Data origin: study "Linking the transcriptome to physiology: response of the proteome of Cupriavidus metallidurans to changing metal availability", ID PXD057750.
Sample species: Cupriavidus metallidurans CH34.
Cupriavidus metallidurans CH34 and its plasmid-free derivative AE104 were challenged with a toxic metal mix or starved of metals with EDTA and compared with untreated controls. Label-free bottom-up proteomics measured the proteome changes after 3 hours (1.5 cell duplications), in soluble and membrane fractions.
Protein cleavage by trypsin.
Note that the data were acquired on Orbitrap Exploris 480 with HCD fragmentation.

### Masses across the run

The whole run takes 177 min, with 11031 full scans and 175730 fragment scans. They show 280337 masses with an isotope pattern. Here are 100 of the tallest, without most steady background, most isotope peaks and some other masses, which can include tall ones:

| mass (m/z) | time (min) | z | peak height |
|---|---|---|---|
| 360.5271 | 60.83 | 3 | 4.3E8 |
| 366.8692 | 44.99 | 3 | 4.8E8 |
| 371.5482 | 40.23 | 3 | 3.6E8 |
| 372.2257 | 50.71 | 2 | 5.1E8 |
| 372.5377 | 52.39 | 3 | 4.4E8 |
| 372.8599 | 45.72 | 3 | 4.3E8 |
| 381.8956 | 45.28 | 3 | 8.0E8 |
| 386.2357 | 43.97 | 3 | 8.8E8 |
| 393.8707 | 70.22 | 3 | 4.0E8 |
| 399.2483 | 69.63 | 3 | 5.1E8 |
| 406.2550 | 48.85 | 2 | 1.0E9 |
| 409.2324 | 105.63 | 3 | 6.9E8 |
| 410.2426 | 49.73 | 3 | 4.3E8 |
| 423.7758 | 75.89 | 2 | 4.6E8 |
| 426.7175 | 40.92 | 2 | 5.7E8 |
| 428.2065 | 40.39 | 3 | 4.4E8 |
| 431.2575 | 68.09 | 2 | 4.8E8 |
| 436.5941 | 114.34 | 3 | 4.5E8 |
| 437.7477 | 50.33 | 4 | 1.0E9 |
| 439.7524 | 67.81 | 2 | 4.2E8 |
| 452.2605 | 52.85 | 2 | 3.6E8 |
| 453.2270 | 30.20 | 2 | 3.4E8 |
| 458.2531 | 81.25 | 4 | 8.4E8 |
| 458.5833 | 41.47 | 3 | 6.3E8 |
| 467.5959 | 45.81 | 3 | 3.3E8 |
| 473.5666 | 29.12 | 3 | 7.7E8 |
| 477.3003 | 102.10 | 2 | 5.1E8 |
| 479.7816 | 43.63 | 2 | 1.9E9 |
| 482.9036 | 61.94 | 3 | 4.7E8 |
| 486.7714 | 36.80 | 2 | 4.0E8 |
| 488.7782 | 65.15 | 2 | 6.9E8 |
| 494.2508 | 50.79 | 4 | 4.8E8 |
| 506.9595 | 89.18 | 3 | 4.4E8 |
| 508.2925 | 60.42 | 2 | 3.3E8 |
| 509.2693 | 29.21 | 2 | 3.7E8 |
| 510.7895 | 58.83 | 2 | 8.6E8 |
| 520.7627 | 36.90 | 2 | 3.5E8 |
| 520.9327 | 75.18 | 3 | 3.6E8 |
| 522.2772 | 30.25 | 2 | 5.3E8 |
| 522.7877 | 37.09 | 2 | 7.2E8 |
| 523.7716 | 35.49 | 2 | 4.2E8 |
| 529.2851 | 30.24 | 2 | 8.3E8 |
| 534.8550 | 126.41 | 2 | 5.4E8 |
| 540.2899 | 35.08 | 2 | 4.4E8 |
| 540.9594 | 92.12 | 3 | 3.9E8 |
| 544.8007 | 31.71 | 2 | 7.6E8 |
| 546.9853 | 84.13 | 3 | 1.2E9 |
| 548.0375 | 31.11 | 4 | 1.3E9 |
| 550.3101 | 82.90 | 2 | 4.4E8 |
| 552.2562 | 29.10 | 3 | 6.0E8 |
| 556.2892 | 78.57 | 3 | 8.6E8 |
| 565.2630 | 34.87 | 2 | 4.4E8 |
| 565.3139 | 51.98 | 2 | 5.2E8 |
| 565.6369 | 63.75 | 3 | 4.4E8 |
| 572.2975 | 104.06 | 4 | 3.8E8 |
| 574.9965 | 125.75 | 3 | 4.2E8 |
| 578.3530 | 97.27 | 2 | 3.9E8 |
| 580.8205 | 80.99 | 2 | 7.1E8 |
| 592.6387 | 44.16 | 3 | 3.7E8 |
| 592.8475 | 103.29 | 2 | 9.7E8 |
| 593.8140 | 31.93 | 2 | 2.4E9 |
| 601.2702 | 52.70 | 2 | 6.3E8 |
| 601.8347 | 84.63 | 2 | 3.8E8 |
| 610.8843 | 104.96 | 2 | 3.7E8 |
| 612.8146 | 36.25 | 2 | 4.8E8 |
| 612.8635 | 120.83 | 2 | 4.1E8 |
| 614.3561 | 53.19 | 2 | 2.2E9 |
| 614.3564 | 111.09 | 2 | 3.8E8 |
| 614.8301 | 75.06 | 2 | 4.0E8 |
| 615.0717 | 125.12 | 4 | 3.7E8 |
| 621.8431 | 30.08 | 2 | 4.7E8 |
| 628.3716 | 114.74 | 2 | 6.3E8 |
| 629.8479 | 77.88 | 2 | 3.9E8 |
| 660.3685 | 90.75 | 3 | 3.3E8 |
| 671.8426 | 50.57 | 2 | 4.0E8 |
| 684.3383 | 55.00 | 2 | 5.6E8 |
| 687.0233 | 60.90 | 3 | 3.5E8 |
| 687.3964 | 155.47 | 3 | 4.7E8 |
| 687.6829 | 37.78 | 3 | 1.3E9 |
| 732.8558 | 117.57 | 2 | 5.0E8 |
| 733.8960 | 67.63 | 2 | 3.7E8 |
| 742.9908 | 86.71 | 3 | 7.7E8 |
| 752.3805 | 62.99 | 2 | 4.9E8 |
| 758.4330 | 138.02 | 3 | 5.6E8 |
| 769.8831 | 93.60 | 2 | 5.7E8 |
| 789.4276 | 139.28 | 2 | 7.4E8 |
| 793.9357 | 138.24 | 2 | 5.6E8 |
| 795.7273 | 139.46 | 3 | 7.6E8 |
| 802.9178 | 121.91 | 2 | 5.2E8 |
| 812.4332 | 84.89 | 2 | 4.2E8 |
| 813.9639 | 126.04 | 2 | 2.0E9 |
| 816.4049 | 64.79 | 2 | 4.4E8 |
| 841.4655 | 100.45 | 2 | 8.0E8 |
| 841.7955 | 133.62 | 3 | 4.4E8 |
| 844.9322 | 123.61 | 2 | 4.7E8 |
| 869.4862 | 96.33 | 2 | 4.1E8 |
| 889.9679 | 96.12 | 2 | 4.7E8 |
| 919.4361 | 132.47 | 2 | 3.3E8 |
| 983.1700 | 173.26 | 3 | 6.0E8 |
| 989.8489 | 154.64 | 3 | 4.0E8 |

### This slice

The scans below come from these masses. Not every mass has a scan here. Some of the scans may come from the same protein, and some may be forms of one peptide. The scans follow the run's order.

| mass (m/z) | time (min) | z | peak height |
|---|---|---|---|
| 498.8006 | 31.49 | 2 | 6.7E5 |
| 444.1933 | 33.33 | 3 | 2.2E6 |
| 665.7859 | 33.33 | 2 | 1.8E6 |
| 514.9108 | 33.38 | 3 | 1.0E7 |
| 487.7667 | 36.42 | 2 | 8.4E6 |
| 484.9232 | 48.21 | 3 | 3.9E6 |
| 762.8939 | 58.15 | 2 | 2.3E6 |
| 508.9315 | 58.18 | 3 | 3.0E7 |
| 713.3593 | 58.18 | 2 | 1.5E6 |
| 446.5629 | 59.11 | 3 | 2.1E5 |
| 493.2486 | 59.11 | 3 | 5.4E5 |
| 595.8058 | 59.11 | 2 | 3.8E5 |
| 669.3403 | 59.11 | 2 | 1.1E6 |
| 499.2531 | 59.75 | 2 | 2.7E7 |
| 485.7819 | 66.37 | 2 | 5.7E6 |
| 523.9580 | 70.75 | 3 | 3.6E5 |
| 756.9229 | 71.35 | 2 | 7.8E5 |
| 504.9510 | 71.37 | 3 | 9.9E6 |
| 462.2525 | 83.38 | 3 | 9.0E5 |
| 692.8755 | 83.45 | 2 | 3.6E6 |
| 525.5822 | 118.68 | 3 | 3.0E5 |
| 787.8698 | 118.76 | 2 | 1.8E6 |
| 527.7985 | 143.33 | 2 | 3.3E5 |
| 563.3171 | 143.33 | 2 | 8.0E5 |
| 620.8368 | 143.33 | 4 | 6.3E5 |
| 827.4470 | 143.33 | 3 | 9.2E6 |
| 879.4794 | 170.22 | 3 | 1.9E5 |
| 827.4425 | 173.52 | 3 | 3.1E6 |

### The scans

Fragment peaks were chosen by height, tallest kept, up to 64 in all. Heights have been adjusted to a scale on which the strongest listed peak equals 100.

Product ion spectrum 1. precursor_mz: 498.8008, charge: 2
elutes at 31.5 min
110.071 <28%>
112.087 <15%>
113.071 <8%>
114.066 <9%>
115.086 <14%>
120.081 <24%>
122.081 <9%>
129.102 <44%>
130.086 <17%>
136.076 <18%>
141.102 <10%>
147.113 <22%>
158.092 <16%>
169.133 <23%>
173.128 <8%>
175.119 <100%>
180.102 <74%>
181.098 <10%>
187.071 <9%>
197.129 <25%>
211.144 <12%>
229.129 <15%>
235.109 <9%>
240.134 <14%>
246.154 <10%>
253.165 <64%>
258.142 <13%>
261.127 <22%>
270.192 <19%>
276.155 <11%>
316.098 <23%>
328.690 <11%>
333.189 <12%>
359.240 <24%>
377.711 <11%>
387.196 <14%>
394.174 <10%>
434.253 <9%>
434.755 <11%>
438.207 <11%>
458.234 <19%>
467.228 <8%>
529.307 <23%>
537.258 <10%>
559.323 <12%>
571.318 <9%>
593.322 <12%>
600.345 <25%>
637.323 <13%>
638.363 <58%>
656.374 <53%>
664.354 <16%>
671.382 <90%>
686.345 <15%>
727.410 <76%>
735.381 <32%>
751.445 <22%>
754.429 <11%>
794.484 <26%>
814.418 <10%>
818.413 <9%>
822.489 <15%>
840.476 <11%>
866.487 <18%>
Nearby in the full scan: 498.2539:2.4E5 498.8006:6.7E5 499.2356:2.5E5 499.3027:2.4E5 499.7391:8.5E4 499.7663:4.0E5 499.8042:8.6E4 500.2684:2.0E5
Rank 1: LRAPAEIAR - 0.99
Protein: Transcriptional regulator, GntR-family (Rmet_2488, Q1LKG1)
Ions assigned: 175.119 is y1, 246.154 is y2, 359.240 is y3, 559.323 is y5, 656.374 is y6, 328.690 is y6^2+, 727.410 is y7, 270.192 is b2, 638.363 is b6, 751.445 is b7, 822.489 is b8, 158.092 is y1-NH3, 229.129 is y2-NH3, 866.487 is y8-NH3, 253.165 is b2-NH3, 794.484 is a8, 240.134 is int APA, 112.087 is imm. R-NH3
Looks chimeric with: LAQDLAPDR, 2+, precursor 499.77. Ions: 387.196 is y3, 458.234 is y4, 571.318 is y5, 686.345 is y6

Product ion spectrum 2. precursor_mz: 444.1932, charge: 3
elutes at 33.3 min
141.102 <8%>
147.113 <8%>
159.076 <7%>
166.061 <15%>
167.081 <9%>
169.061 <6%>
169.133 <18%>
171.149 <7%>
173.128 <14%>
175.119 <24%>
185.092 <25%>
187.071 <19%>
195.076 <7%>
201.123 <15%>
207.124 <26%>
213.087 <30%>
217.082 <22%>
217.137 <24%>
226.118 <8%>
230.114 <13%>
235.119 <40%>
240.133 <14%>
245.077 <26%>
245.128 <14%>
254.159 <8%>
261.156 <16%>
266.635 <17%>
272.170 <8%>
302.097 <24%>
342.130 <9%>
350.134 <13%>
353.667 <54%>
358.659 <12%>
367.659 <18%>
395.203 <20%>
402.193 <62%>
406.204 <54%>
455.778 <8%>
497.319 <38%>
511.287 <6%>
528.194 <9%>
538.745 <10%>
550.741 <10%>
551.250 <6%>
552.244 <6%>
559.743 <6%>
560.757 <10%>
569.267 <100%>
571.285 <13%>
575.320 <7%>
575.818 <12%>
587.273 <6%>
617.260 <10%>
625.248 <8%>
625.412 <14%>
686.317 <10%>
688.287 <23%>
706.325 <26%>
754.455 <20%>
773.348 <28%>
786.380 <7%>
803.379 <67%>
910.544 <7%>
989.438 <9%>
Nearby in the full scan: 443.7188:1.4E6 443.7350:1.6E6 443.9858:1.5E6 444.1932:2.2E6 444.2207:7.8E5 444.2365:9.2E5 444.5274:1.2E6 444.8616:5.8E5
Rank 1: PDEGEPHYGSSR - 0.99
Protein: Transcriptional regulator, GntR-family (Rmet_2488, Q1LKG1)
Ions assigned: 175.119 is y1, 406.204 is y4, 569.267 is y5, 706.325 is y6, 353.667 is y6^2+, 803.379 is y7, 402.193 is y7^2+, 989.438 is y9, 559.743 is y10^2+, 617.260 is y11^2+, 213.087 is b2, 342.130 is b3, 528.194 is b5, 625.248 is b6, 245.128 is y2-NH3, 552.244 is y5-NH3, 550.741 is y10-H2O^2+, 195.076 is b2-H2O, 185.092 is a2, 159.076 is int EG-CO, 169.061 is int EG-H2O, 187.071 is int EG, 207.124 is int PH-CO, 217.082 is int DE-CO, 235.119 is int PH, 245.077 is int DE, 302.097 is int DEG

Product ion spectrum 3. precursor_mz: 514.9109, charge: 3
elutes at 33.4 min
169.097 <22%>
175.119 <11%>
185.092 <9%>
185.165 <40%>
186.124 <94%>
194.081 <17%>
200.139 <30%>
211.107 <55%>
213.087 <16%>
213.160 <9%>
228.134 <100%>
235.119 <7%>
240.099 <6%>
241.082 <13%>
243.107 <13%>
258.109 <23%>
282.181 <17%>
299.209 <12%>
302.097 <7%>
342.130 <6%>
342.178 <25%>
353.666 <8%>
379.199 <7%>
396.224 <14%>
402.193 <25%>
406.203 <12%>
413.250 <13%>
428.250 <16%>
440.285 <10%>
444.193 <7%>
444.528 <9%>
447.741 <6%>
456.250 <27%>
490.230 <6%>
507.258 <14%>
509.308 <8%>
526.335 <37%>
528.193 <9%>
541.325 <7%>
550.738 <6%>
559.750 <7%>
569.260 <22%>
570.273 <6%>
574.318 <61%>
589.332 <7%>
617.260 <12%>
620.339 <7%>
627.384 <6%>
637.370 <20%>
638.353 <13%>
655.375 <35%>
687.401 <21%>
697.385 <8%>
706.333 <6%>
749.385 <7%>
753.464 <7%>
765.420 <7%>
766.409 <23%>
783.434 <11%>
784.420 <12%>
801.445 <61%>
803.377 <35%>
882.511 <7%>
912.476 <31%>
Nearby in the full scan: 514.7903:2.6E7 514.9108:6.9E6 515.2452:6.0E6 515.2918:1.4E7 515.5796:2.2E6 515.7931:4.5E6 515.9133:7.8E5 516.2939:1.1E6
Relative to scan 2, the neutral mass is about 212.15 Da heavier. Recurring here: scan 2's y4, y5, y6, y6^2+, y7, y7^2+, y10^2+ and y11^2+.
Rank 1: LVPDEGEPHYGSSR - 0.99
Protein: Transcriptional regulator, GntR-family (Rmet_2488, Q1LKG1)
Ions assigned: 175.119 is y1, 406.203 is y4, 569.260 is y5, 706.333 is y6, 353.666 is y6^2+, 803.377 is y7, 402.193 is y7^2+, 559.750 is y10^2+, 617.260 is y11^2+, 444.193 is y12^3+, 213.160 is b2, 550.738 is y10-H2O^2+, 185.165 is a2, 444.528 is y12^3+ iso1

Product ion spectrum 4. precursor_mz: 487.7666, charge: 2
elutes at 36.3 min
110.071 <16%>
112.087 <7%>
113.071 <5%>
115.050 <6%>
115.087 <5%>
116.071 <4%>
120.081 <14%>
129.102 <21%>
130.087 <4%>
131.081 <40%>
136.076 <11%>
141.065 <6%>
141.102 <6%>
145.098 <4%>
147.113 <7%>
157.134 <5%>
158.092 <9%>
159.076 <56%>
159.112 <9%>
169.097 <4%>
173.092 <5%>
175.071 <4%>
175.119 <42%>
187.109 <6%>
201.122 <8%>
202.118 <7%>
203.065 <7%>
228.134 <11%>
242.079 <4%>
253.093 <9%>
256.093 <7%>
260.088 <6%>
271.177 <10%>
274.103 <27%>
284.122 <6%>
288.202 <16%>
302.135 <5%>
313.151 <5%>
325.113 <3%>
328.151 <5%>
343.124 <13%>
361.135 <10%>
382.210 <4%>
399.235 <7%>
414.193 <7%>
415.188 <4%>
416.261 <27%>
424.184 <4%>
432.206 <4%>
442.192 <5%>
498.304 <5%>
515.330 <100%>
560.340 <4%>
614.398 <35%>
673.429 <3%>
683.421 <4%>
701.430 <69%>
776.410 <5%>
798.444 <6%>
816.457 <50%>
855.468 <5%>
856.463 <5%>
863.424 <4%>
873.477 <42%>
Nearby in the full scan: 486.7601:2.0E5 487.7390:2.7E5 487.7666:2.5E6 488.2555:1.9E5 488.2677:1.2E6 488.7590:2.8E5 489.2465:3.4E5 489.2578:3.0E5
Rank 1: TGDSVVQIR - 0.99
Protein: Transcriptional regulator, GntR-family (Rmet_2488, Q1LKG1)
Ions assigned: 175.119 is y1, 288.202 is y2, 416.261 is y3, 515.330 is y4, 614.398 is y5, 701.430 is y6, 816.457 is y7, 873.477 is y8, 159.076 is b2, 274.103 is b3, 361.135 is b4, 158.092 is y1-NH3, 271.177 is y2-NH3, 399.235 is y3-NH3, 498.304 is y4-NH3, 683.421 is y6-H2O, 798.444 is y7-H2O, 855.468 is y8-H2O, 141.065 is b2-H2O, 256.093 is b3-H2O, 343.124 is b4-H2O, 442.192 is b5-H2O, 131.081 is a2, 159.112 is int SV-CO, 169.097 is int SV-H2O, 175.071 is int DS-CO, 187.109 is int SV, 203.065 is int DS, 228.134 is int VQ, 242.079 is int GDS-H2O, 260.088 is int GDS, 284.122 is int DSV-H2O, 302.135 is int DSV, 112.087 is imm. R-NH3

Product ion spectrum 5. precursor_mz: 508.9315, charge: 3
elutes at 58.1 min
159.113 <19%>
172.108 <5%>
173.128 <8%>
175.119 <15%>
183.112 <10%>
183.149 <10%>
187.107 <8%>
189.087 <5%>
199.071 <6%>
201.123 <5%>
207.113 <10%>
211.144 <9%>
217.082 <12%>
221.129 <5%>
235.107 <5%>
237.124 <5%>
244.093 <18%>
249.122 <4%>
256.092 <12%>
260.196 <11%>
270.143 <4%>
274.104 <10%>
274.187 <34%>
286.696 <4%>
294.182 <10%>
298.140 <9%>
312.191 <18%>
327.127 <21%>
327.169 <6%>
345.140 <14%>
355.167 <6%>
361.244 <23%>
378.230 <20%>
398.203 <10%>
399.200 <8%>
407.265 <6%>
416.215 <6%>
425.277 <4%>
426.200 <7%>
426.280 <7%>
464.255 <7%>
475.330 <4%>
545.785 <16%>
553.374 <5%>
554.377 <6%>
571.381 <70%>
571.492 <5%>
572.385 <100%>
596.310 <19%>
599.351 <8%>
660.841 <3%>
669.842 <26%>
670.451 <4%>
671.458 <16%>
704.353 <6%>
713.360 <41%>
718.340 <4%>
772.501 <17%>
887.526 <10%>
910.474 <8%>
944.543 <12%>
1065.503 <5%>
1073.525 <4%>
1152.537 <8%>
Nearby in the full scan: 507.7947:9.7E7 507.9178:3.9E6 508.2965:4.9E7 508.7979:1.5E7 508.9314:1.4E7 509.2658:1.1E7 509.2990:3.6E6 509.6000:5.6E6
Rank 1: VSFTYGDRPVEVR - 0.99
Protein: Transcriptional regulator, GntR-family (Rmet_2488, Q1LKG1)
Ions assigned: 175.119 is y1, 274.187 is y2, 599.351 is y5, 378.230 is y6^2+, 464.255 is y8^2+, 545.785 is y9^2+, 596.310 is y10^2+, 669.842 is y11^2+, 713.360 is y12^2+, 187.107 is b2, 910.474 is y8-NH3, 660.841 is y11-H2O^2+, 704.353 is y12-H2O^2+, 159.113 is a2
Looks chimeric with: AGDTVPITLK, 2+, precursor 507.80. Ions: 244.093 is b3, 260.196 is y2, 345.140 is b4, 361.244 is y3, 571.381 is y5, 670.451 is y6

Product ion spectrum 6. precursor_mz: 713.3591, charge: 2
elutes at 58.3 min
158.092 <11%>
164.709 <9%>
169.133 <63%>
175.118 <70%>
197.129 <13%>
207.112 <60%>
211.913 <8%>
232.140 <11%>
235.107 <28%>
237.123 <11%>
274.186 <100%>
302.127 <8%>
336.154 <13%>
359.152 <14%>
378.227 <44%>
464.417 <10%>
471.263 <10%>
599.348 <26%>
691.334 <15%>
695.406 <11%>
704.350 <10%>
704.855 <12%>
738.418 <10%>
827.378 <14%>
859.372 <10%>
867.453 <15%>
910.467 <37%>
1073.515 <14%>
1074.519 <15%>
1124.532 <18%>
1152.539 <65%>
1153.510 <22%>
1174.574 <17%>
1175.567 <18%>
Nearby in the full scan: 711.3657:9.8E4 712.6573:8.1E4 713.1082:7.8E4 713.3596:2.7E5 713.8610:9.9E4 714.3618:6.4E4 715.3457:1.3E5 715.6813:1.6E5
Relative to scan 5, this peptide measures about 99.07 Da lighter. The two peak together, so the shorter may have broken off the longer in the ion source. Recurring here: scan 5's y1, y2, y5 and y6^2+.
Rank 1: SFTYGDRPVEVR - 0.99
Protein: Transcriptional regulator, GntR-family (Rmet_2488, Q1LKG1)
Ions assigned: 175.118 is y1, 274.186 is y2, 599.348 is y5, 378.227 is y6^2+, 235.107 is b2, 336.154 is b3, 158.092 is y1-NH3, 738.418 is y6-NH3, 910.467 is y8-NH3, 1174.574 is y10-NH3, 207.112 is a2, 704.350 is p-H2O^2+, 169.133 is int PV-CO, 197.129 is int PV, 704.855 is p-H2O^2+ iso1, 1175.567 is y10-NH3 iso1

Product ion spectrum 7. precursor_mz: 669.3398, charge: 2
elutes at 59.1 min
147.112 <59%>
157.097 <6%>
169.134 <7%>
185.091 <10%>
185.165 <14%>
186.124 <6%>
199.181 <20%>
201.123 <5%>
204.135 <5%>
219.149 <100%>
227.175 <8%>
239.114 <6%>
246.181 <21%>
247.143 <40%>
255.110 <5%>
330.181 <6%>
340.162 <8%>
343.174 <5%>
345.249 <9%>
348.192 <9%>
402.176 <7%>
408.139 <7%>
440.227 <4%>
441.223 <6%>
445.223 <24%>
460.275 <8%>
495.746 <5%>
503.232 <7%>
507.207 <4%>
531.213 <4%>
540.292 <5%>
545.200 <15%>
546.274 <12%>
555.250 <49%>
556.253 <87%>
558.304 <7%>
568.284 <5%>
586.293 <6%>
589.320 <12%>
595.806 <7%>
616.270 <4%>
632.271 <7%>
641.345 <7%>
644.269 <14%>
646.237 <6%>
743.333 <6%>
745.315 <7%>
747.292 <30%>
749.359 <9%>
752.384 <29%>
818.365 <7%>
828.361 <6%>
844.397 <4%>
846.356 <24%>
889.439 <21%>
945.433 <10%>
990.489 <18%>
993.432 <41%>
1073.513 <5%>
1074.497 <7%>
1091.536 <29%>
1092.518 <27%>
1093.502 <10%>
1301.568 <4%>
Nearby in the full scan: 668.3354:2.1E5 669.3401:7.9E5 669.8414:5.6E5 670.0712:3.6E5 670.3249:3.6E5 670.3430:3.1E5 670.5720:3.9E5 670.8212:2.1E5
Rank 1: FVTTHYEDVVK - 0.99
Protein: Transcriptional regulator, GntR-family (Rmet_2488, Q1LKG1)
Ions assigned: 147.112 is y1, 246.181 is y2, 345.249 is y3, 460.275 is y4, 589.320 is y5, 752.384 is y6, 889.439 is y7, 445.223 is y7^2+, 990.489 is y8, 495.746 is y8^2+, 1091.536 is y9, 546.274 is y9^2+, 595.806 is y10^2+, 247.143 is b2, 348.192 is b3, 586.293 is b5, 749.359 is b6, 993.432 is b8, 1073.513 is y9-H2O, 330.181 is b3-H2O, 568.284 is b5-H2O, 1074.497 is b9-H2O, 219.149 is a2, 558.304 is a5, 201.123 is int VT, 239.114 is int TH, 340.162 is int TTH, 402.176 is int THY, 408.139 is int YED, 507.207 is int YEDV, 545.200 is int HYED

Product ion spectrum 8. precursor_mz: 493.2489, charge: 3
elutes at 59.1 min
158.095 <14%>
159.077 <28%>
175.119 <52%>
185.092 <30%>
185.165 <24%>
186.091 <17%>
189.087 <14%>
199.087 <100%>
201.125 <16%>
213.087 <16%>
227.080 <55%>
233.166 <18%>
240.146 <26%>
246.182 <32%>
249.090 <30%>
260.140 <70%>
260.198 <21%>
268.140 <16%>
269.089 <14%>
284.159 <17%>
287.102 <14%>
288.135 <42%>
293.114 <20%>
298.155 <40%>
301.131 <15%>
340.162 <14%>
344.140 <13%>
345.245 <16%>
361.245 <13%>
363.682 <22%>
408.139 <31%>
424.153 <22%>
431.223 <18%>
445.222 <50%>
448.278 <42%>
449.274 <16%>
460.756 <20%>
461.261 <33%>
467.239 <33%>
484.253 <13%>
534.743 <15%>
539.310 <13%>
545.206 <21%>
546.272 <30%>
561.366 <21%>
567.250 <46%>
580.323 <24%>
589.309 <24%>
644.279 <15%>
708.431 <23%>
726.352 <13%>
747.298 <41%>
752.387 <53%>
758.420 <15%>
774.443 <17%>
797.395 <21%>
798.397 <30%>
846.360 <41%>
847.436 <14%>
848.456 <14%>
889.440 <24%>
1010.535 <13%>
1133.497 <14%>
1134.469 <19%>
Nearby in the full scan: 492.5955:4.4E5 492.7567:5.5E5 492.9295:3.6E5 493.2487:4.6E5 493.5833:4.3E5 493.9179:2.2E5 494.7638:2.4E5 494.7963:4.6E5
Rank 1: GT[Dehydrated]FVTTHYEDVVK - 0.25; alternatively GTFVTT[Dehydrated]HYEDVVK - 0.25; alternatively GTFVT[Dehydrated]THYEDVVK - 0.25
The doubt is over which residue is modified.
Protein: Transcriptional regulator, GntR-family (Rmet_2488, Q1LKG1), if the peptide is right
Ions assigned under the best match: 246.182 is y2, 345.245 is y3, 752.387 is y6, 889.440 is y7, 546.272 is y9^2+, 288.135 is b3, 589.309 is b6, 726.352 is b7, 363.682 is b7^2+, 445.222 is b8^2+, 1133.497 is b10, 567.250 is b10^2+, 260.140 is a3, 340.162 is int TTH, 408.139 is int YED

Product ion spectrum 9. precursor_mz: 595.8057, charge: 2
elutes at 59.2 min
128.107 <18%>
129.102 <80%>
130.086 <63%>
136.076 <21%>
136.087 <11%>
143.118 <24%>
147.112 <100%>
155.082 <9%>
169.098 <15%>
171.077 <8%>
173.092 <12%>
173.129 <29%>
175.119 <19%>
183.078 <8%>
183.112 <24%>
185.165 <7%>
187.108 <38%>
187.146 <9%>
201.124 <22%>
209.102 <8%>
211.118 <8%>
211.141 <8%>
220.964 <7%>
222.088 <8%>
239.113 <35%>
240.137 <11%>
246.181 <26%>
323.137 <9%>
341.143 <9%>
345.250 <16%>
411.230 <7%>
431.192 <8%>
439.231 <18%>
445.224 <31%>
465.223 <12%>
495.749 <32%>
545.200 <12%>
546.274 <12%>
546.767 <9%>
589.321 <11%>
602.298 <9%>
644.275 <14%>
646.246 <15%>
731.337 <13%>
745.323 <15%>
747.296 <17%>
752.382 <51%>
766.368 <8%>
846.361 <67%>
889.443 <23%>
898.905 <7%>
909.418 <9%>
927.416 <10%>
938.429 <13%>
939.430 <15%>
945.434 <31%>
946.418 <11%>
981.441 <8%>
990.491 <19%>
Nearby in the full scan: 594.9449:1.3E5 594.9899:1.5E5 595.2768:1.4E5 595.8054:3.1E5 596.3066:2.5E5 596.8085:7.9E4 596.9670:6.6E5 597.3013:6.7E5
Against scan 7, the neutral mass is about 147.07 Da lighter. The two peak together, so the shorter may have broken off the longer in the ion source. The peaks in common include that scan's y3, y5, y6, y7, y7^2+, y8, y8^2+ and y9^2+. Shifted by that mass: that scan's b3 to 201.124 (b2 here), b5 to 439.231 (b4 here), b6 to 602.298 (b5 here), b8 to 846.361 (b7 here).
Rank 1: VTTHYEDVVK - 0.99
Protein: Transcriptional regulator, GntR-family (Rmet_2488, Q1LKG1)
Ions assigned: 147.112 is y1, 246.181 is y2, 345.250 is y3, 589.321 is y5, 752.382 is y6, 889.443 is y7, 445.224 is y7^2+, 990.491 is y8, 495.749 is y8^2+, 546.274 is y9^2+, 201.124 is b2, 439.231 is b4, 602.298 is b5, 731.337 is b6, 846.361 is b7, 945.434 is b8, 129.102 is y1-H2O, 130.086 is y1-NH3, 183.112 is b2-H2O, 927.416 is b8-H2O, 173.129 is a2, 211.118 is int TH-CO, 239.113 is int TH, 545.200 is int HYED, 136.076 is imm. Y

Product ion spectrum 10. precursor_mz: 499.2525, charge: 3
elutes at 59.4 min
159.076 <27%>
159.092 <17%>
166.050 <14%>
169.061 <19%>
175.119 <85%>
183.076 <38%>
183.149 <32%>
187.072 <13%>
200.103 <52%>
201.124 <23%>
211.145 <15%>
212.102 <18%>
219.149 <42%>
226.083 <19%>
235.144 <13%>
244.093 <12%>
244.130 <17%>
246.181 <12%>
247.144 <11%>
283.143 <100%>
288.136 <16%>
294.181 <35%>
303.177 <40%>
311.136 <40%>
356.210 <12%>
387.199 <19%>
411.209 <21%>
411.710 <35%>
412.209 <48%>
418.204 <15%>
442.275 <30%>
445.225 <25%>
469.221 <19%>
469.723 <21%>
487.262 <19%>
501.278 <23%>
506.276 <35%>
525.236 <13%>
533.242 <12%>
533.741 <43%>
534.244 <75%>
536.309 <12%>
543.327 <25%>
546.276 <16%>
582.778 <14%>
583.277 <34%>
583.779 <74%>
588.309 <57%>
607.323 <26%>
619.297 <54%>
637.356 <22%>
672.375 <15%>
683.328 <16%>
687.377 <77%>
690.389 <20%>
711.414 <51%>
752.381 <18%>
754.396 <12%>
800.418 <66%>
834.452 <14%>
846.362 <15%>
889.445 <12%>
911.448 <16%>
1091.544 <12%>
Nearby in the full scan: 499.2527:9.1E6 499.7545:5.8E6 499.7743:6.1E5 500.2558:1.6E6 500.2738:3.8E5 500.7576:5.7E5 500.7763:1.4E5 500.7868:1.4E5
Relative to scan 7, the neutral mass is about 158.07 Da heavier. Recurring here: that scan's y2, y6, y7, y7^2+, y9 and y9^2+.
Rank 1: GTFVTTHYEDVVK - 0.90
Protein: Transcriptional regulator, GntR-family (Rmet_2488, Q1LKG1)
Ions assigned: 246.181 is y2, 752.381 is y6, 889.445 is y7, 445.225 is y7^2+, 1091.544 is y9, 546.276 is y9^2+, 159.076 is b2, 288.136 is b3-H2O, 387.199 is b4-H2O

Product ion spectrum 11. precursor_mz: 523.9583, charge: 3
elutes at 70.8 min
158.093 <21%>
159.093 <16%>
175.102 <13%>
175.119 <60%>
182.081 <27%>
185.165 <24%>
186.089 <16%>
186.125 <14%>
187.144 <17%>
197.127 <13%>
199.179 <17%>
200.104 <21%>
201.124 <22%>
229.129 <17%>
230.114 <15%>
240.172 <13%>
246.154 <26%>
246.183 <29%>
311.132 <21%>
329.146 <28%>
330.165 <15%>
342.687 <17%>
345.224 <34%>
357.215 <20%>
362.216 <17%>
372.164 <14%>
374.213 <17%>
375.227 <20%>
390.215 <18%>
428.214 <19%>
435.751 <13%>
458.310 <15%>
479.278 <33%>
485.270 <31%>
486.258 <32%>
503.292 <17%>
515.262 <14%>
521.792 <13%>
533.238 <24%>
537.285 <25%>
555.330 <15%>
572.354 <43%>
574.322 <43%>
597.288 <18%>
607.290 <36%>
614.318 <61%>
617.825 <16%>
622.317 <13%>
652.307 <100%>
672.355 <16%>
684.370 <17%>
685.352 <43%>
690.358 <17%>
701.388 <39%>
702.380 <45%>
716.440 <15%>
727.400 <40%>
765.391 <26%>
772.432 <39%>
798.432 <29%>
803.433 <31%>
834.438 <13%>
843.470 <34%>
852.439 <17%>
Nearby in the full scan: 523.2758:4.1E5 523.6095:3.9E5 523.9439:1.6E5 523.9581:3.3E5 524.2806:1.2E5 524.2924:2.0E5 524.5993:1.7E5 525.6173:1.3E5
Rank 1: K[Carbamidomethyl]AIDELAAENLVAR - 0.55; alternatively [Carbamidomethyl]-KAIDELAAENLVAR - 0.35
The doubt is over which residue is modified.
Protein: Transcriptional regulator, GntR-family (Rmet_2488, Q1LKG1)
Ions assigned under the best match: 175.119 is y1, 246.154 is y2, 345.224 is y3, 458.310 is y4, 572.354 is y5, 701.388 is y6, 772.432 is y7, 843.470 is y8, 485.270 is b4, 614.318 is b5, 727.400 is b6, 798.432 is b7, 158.093 is y1-NH3, 229.129 is y2-NH3, 555.330 is y5-NH3, 684.370 is y6-NH3, 342.687 is y6-NH3^2+, 597.288 is b5-NH3, 852.439 is b8-NH3, 428.214 is int AENL

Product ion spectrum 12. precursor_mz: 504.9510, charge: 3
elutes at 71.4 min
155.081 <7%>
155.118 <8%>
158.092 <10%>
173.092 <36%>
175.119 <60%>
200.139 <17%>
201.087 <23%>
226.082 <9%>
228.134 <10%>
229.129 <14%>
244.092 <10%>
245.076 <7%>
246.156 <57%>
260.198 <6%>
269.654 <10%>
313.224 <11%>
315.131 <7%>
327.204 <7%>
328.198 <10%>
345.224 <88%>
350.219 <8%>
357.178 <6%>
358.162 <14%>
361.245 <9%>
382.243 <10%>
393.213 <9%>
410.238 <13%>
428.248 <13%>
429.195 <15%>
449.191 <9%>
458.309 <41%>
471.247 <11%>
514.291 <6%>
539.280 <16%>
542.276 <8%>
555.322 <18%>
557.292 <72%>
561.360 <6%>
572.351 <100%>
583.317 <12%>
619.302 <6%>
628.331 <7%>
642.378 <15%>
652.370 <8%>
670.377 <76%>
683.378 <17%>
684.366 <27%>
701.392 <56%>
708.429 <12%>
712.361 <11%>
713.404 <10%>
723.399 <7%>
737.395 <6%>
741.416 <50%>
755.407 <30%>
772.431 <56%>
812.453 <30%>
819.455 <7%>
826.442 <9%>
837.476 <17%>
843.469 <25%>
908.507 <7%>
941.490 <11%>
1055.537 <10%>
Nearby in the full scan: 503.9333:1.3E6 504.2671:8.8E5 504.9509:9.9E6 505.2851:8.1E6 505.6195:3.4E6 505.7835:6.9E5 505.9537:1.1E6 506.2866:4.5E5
Rank 1: KAIDELAAENLVAR - 0.99
Protein: Transcriptional regulator, GntR-family (Rmet_2488, Q1LKG1)
Ions assigned: 175.119 is y1, 246.156 is y2, 345.224 is y3, 458.309 is y4, 572.351 is y5, 701.392 is y6, 772.431 is y7, 843.469 is y8, 200.139 is b2, 313.224 is b3, 428.248 is b4, 557.292 is b5, 670.377 is b6, 741.416 is b7, 812.453 is b8, 941.490 is b9, 471.247 is b9^2+, 1055.537 is b10, 158.092 is y1-NH3, 229.129 is y2-NH3, 328.198 is y3-NH3, 555.322 is y5-NH3, 683.378 is y6-H2O, 684.366 is y6-NH3, 755.407 is y7-NH3, 826.442 is y8-NH3, 410.238 is b4-H2O, 539.280 is b5-H2O, 652.370 is b6-H2O, 723.399 is b7-H2O, 642.378 is a6, 173.092 is int AE-CO, 201.087 is int AE, 226.082 is int EN-H2O, 228.134 is int NL, 244.092 is int EN, 245.076 is int DE, 315.131 is int AEN, 327.204 is int NLV, 357.178 is int ENL, 358.162 is int IDE, 429.195 is int AIDE

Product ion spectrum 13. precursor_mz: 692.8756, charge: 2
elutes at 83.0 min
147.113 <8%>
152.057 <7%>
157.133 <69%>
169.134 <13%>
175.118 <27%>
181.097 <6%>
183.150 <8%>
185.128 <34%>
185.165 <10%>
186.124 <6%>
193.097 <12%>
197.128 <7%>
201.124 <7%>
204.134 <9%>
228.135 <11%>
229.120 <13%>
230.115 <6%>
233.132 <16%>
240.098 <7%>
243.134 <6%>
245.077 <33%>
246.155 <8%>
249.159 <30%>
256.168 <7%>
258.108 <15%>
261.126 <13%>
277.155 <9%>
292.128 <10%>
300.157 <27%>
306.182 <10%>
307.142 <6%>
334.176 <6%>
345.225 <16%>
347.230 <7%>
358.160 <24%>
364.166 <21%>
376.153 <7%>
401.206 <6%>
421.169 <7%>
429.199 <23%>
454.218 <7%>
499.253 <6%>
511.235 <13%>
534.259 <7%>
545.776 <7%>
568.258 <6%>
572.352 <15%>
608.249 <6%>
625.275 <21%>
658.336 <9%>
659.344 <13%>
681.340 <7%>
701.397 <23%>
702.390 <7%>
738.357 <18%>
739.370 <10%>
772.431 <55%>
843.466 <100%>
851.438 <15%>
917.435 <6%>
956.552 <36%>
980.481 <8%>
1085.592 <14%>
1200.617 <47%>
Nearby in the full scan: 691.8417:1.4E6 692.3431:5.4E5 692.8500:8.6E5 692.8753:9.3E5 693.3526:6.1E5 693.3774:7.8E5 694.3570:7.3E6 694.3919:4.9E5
Relative to scan 12, the neutral mass is about 128.09 Da lighter. The peaks in common include scan 12's y1, y2, y3, y5, y6, y7 and y8. Shifted by that mass: scan 12's b3 to 185.128 (b2 here), b4 to 300.157 (b3 here), b5 to 429.199 (b4 here).
Rank 1: AIDELAAENLVAR - 0.99
Protein: Transcriptional regulator, GntR-family (Rmet_2488, Q1LKG1)
Ions assigned: 175.118 is y1, 246.155 is y2, 345.225 is y3, 572.352 is y5, 701.397 is y6, 772.431 is y7, 843.466 is y8, 956.552 is y9, 1085.592 is y10, 1200.617 is y11, 185.128 is b2, 300.157 is b3, 429.199 is b4, 157.133 is a2, 401.206 is a4, 201.124 is int ID-CO, 228.135 is int NL, 229.120 is int ID, 243.134 is int EL, 245.077 is int DE, 256.168 is int LAA, 358.160 is int IDE

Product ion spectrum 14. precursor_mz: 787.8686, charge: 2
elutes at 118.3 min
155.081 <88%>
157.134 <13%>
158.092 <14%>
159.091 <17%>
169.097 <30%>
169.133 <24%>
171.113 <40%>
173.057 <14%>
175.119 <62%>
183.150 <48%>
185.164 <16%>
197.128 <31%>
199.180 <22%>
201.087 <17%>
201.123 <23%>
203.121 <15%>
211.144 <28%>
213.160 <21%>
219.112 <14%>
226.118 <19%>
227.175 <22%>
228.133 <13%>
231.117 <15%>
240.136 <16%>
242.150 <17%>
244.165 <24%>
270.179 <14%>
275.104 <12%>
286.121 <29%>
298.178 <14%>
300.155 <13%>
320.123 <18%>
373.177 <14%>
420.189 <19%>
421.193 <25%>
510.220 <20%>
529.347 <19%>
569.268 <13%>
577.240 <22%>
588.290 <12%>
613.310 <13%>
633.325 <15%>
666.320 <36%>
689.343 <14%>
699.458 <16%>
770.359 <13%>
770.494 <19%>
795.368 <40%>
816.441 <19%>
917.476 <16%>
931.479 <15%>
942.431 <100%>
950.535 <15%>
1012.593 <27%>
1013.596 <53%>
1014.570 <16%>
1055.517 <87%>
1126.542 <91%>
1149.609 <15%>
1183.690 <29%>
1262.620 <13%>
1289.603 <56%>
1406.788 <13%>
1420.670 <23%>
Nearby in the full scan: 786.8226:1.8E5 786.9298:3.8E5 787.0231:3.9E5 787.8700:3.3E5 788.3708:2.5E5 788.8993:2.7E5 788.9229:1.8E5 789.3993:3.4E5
Rank 1: GPMYALFEGEFGTR - 0.99
Protein: Transcriptional regulator, GntR-family (Rmet_2488, Q1LKG1)
Ions assigned: 175.119 is y1, 666.320 is y6, 795.368 is y7, 942.431 is y8, 1055.517 is y9, 1126.542 is y10, 1289.603 is y11, 1420.670 is y12, 155.081 is b2, 286.121 is b3, 158.092 is y1-NH3

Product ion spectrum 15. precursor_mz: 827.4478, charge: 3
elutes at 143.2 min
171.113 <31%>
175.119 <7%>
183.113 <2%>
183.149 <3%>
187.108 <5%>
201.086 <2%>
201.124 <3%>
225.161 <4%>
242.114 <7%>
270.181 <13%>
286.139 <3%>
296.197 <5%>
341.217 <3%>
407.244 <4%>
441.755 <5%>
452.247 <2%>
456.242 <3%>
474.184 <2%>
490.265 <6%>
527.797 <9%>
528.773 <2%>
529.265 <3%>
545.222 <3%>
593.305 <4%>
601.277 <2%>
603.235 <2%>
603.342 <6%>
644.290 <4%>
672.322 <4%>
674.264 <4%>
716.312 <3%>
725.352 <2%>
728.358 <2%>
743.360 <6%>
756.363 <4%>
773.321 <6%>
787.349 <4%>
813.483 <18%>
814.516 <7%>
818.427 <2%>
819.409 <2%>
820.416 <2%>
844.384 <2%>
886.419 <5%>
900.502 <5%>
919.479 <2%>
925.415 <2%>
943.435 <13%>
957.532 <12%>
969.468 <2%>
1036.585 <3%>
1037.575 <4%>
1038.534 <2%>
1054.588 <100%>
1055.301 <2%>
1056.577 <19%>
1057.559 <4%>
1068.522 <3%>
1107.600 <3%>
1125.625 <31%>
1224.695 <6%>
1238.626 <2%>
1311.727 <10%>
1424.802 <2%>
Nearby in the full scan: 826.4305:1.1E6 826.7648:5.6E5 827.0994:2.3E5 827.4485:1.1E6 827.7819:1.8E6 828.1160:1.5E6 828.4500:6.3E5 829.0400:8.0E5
Rank 1: AVVADDTAAELLSVAPGSPLLSVER - 0.99
Protein: Transcriptional regulator, GntR-family (Rmet_2488, Q1LKG1)
Ions assigned: 175.119 is y1, 490.265 is y4, 603.342 is y5, 813.483 is y7, 407.244 is y7^2+, 957.532 is y9, 1054.588 is y10, 527.797 is y10^2+, 1125.625 is y11, 1224.695 is y12, 1311.727 is y13, 1424.802 is y14, 171.113 is b2, 270.181 is b3, 341.217 is b4, 456.242 is b5, 672.322 is b7, 743.360 is b8, 943.435 is b10, 441.755 is y8-H2O^2+, 1036.585 is y10-H2O, 725.352 is b8-H2O, 925.415 is b10-H2O, 1238.626 is b13-H2O, 183.113 is int LS-H2O, 187.108 is int SV, 201.086 is int AE, 201.124 is int LS, 242.114 is int PGS, 286.139 is int VAD, 452.247 is int PGSPL

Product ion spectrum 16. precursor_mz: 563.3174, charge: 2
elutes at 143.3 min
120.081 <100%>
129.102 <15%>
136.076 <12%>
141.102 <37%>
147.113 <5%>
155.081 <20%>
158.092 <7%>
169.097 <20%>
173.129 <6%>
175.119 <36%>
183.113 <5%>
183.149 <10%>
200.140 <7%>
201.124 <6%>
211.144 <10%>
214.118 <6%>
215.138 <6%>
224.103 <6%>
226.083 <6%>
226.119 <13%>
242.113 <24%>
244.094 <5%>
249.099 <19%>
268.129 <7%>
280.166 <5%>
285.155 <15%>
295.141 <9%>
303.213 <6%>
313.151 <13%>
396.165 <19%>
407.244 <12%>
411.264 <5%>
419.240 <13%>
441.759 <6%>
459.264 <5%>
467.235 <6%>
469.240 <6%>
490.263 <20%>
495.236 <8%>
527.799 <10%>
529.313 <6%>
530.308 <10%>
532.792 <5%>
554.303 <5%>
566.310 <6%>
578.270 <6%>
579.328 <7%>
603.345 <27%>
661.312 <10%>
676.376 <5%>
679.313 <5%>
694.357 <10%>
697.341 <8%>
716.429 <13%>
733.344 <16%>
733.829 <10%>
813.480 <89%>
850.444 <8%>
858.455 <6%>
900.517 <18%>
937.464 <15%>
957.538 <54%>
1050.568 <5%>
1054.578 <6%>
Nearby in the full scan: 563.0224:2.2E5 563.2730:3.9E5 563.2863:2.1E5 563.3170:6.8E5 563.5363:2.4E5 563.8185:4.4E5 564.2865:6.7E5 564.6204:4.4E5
Compared with scan 15, this peptide measures about 1354.70 Da lighter. The two peak together, so the shorter may have broken off the longer in the ion source. The peaks in common include that scan's y1, y4, y5, y7, y7^2+, y9, y10 and y10^2+.
Rank 1: APGSPLLSVER - 0.99
Protein: Transcriptional regulator, GntR-family (Rmet_2488, Q1LKG1)
Ions assigned: 175.119 is y1, 490.263 is y4, 603.345 is y5, 716.429 is y6, 813.480 is y7, 407.244 is y7^2+, 900.517 is y8, 957.538 is y9, 1054.578 is y10, 527.799 is y10^2+, 169.097 is b2, 226.119 is b3, 313.151 is b4, 158.092 is y1-NH3, 441.759 is y8-H2O^2+, 295.141 is b4-H2O, 141.102 is a2, 285.155 is a4, 155.081 is int PG, 173.129 is int LS-CO, 183.113 is int LS-H2O, 183.149 is int PL-CO, 201.124 is int LS, 211.144 is int PL, 224.103 is int PGS-H2O, 242.113 is int PGS

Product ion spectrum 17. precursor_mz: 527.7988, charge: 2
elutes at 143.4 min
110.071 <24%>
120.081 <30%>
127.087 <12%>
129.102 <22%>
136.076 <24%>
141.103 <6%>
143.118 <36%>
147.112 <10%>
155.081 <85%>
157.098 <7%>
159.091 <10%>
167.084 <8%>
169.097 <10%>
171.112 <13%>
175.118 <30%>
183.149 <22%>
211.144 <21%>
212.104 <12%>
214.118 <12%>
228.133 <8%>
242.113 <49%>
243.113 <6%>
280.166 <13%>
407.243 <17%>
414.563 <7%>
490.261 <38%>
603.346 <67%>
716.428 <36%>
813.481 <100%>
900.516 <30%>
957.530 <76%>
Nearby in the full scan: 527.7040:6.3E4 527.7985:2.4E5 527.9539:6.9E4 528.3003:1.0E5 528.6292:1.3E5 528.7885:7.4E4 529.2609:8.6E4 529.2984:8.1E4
Against scan 16, the neutral mass is about 71.04 Da lighter. The two peak together, so the shorter may have broken off the longer in the ion source. The peaks in common include scan 16's y1, y4, y5, y6, y7, y7^2+, y8 and y9. Shifted by that mass: that scan's b3 to 155.081 (b2 here), b4 to 242.113 (b3 here).
Rank 1: PGSPLLSVER - 0.99
Protein: Transcriptional regulator, GntR-family (Rmet_2488, Q1LKG1)
Ions assigned: 175.118 is y1, 490.261 is y4, 603.346 is y5, 716.428 is y6, 813.481 is y7, 407.243 is y7^2+, 900.516 is y8, 957.530 is y9, 155.081 is b2, 242.113 is b3, 127.087 is a2, 214.118 is a3, 183.149 is int PL-CO, 211.144 is int PL

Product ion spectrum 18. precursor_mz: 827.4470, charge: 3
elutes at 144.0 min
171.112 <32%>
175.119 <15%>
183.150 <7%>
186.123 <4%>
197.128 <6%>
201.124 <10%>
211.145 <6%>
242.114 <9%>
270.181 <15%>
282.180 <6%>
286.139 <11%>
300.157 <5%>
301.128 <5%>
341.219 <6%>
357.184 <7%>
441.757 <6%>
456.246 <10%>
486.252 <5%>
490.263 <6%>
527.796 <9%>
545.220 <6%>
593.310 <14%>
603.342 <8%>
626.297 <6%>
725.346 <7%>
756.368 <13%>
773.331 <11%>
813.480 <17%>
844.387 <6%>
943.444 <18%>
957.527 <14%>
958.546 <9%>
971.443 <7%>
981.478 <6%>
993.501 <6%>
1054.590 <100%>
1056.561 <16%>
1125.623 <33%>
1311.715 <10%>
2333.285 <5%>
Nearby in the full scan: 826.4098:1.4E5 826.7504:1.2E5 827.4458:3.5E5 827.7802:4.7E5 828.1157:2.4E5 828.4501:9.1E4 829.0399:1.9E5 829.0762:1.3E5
Same precursor as scan 15. The peaks in common include scan 15's y4, y5, y7, y9, y10, y10^2+, y11 and y13.
Rank 1: AVVADDTAAELLSVAPGSPLLSVER - 0.99
Protein: Transcriptional regulator, GntR-family (Rmet_2488, Q1LKG1)
Ions assigned: 175.119 is y1, 490.263 is y4, 603.342 is y5, 813.480 is y7, 957.527 is y9, 1054.590 is y10, 527.796 is y10^2+, 1125.623 is y11, 1311.715 is y13, 171.112 is b2, 270.181 is b3, 341.219 is b4, 456.246 is b5, 943.444 is b10, 441.757 is y8-H2O^2+, 725.346 is b8-H2O, 183.150 is int PL-CO, 201.124 is int LS, 211.145 is int PL, 242.114 is int PGS, 286.139 is int VAD

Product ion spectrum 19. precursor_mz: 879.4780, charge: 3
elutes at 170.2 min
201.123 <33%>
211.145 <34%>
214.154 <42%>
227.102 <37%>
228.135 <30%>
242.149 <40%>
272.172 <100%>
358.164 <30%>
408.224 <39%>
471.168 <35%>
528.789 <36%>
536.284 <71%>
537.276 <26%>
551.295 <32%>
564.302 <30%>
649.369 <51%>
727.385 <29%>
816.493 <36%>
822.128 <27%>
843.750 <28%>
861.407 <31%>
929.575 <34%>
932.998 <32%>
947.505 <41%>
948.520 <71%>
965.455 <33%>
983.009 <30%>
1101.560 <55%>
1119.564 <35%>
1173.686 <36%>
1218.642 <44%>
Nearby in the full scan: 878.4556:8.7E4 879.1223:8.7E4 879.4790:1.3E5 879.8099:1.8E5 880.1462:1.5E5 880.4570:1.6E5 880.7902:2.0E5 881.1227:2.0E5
Rank 1: RVLTFSNEATVLDEIWLLGANFK - 0.90
Protein: Transcriptional regulator, GntR-family (Rmet_2488, Q1LKG1)
Ions assigned: 408.224 is y3, 536.284 is y5, 649.369 is y6, 948.520 is y8, 947.505 is b8, 1119.564 is b10, 1218.642 is b11, 1101.560 is b10-H2O, 551.295 is b10-H2O^2+, 242.149 is int LGA, 358.164 is int LDE

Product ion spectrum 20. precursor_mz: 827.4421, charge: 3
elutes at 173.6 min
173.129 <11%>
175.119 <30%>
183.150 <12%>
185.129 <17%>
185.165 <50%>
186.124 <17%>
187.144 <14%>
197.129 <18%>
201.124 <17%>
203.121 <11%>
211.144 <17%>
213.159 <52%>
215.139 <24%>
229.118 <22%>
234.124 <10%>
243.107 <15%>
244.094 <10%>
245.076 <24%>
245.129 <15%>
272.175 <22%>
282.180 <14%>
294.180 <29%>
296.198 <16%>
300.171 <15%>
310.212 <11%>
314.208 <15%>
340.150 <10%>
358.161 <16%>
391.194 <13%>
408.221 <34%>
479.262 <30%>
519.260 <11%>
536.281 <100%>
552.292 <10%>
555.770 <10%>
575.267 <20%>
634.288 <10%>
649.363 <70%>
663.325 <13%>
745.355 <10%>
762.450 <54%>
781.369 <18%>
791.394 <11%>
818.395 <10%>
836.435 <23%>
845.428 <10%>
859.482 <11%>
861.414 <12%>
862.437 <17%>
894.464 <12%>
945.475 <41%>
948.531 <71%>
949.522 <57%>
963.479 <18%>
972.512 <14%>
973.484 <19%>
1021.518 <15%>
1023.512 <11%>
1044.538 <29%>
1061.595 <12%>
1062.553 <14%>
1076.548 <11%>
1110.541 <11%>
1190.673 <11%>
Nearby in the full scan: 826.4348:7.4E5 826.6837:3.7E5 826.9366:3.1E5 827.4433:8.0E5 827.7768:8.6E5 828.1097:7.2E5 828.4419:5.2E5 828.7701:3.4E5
Against scan 19, the neutral mass is about 156.11 Da lighter. The peaks in common include that scan's y3, y5, y6 and y8. Moved by the same mass: scan 19's b8 to 791.394 (b7 here), b11 to 1062.553 (b10 here).
Rank 1: VLTFSNEATVLDEIWLLGANFK - 0.99
Protein: Transcriptional regulator, GntR-family (Rmet_2488, Q1LKG1)
Ions assigned: 294.180 is y2, 408.221 is y3, 479.262 is y4, 536.281 is y5, 649.363 is y6, 762.450 is y7, 948.531 is y8, 1061.595 is y9, 1190.673 is y10, 213.159 is b2, 314.208 is b3, 791.394 is b7, 862.437 is b8, 963.479 is b9, 1062.553 is b10, 391.194 is y3-NH3, 519.260 is y5-NH3, 296.198 is b3-H2O, 945.475 is b9-H2O, 1044.538 is b10-H2O, 185.165 is a2, 173.129 is int TV-CO, 187.144 is int LT-CO, 197.129 is int LT-H2O, 201.124 is int TV, 215.139 is int LT, 229.118 is int LD, 243.107 is int GAN, 244.094 is int NE, 245.076 is int DE, 272.175 is int IW-CO, 300.171 is int IW, 340.150 is int LDE-H2O, 358.161 is int LDE

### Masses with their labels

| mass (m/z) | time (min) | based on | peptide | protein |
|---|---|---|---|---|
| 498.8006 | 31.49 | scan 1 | LRAPAEIAR | Transcriptional regulator, GntR-family (Q1LKG1) |
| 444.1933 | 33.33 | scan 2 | PDEGEPHYGSSR | Transcriptional regulator, GntR-family (Q1LKG1) |
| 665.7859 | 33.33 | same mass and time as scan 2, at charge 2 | PDEGEPHYGSSR | Transcriptional regulator, GntR-family (Q1LKG1) |
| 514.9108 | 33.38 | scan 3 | LVPDEGEPHYGSSR | Transcriptional regulator, GntR-family (Q1LKG1) |
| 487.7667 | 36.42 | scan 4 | TGDSVVQIR | Transcriptional regulator, GntR-family (Q1LKG1) |
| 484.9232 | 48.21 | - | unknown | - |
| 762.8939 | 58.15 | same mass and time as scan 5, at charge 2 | VSFTYGDRPVEVR | Transcriptional regulator, GntR-family (Q1LKG1) |
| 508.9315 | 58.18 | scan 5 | VSFTYGDRPVEVR | Transcriptional regulator, GntR-family (Q1LKG1) |
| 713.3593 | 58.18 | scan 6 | SFTYGDRPVEVR | Transcriptional regulator, GntR-family (Q1LKG1) |
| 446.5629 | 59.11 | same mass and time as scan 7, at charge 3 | FVTTHYEDVVK | Transcriptional regulator, GntR-family (Q1LKG1) |
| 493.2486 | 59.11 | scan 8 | GT[Dehydrated]FVTTHYEDVVK (only a guess) | Transcriptional regulator, GntR-family (Q1LKG1), if the peptide is right |
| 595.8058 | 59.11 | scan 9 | VTTHYEDVVK | Transcriptional regulator, GntR-family (Q1LKG1) |
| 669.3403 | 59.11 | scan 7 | FVTTHYEDVVK | Transcriptional regulator, GntR-family (Q1LKG1) |
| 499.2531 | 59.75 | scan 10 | GTFVTTHYEDVVK | Transcriptional regulator, GntR-family (Q1LKG1) |
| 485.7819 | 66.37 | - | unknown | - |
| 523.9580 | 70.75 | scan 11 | K[Carbamidomethyl]AIDELAAENLVAR (site uncertain) | Transcriptional regulator, GntR-family (Q1LKG1) |
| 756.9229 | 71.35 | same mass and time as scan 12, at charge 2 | KAIDELAAENLVAR | Transcriptional regulator, GntR-family (Q1LKG1) |
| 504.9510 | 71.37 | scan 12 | KAIDELAAENLVAR | Transcriptional regulator, GntR-family (Q1LKG1) |
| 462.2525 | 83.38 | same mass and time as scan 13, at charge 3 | AIDELAAENLVAR | Transcriptional regulator, GntR-family (Q1LKG1) |
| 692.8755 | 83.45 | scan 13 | AIDELAAENLVAR | Transcriptional regulator, GntR-family (Q1LKG1) |
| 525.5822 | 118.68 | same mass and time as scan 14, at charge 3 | GPMYALFEGEFGTR | Transcriptional regulator, GntR-family (Q1LKG1) |
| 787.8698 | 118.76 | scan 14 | GPMYALFEGEFGTR | Transcriptional regulator, GntR-family (Q1LKG1) |
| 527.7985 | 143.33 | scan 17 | PGSPLLSVER | Transcriptional regulator, GntR-family (Q1LKG1) |
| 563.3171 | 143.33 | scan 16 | APGSPLLSVER | Transcriptional regulator, GntR-family (Q1LKG1) |
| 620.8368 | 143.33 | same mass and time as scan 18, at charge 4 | AVVADDTAAELLSVAPGSPLLSVER | Transcriptional regulator, GntR-family (Q1LKG1) |
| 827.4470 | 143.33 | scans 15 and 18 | AVVADDTAAELLSVAPGSPLLSVER | Transcriptional regulator, GntR-family (Q1LKG1) |
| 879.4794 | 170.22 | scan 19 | RVLTFSNEATVLDEIWLLGANFK | Transcriptional regulator, GntR-family (Q1LKG1) |
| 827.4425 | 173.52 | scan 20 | VLTFSNEATVLDEIWLLGANFK | Transcriptional regulator, GntR-family (Q1LKG1) |

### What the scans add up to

- Scans 1, 2, 3, 4, 5, 6, 7, 9, 10, 11, 12, 13, 14, 15, 16, 17, 18, 19 and 20: 17 peptides of Transcriptional regulator, GntR-family (Rmet_2488, Q1LKG1). These scans cover residues 95-108, 113-125, 131-144, 151-159, 165-196, 208-221 and 231-268 of its 284 residues. Scan 8 may belong here too.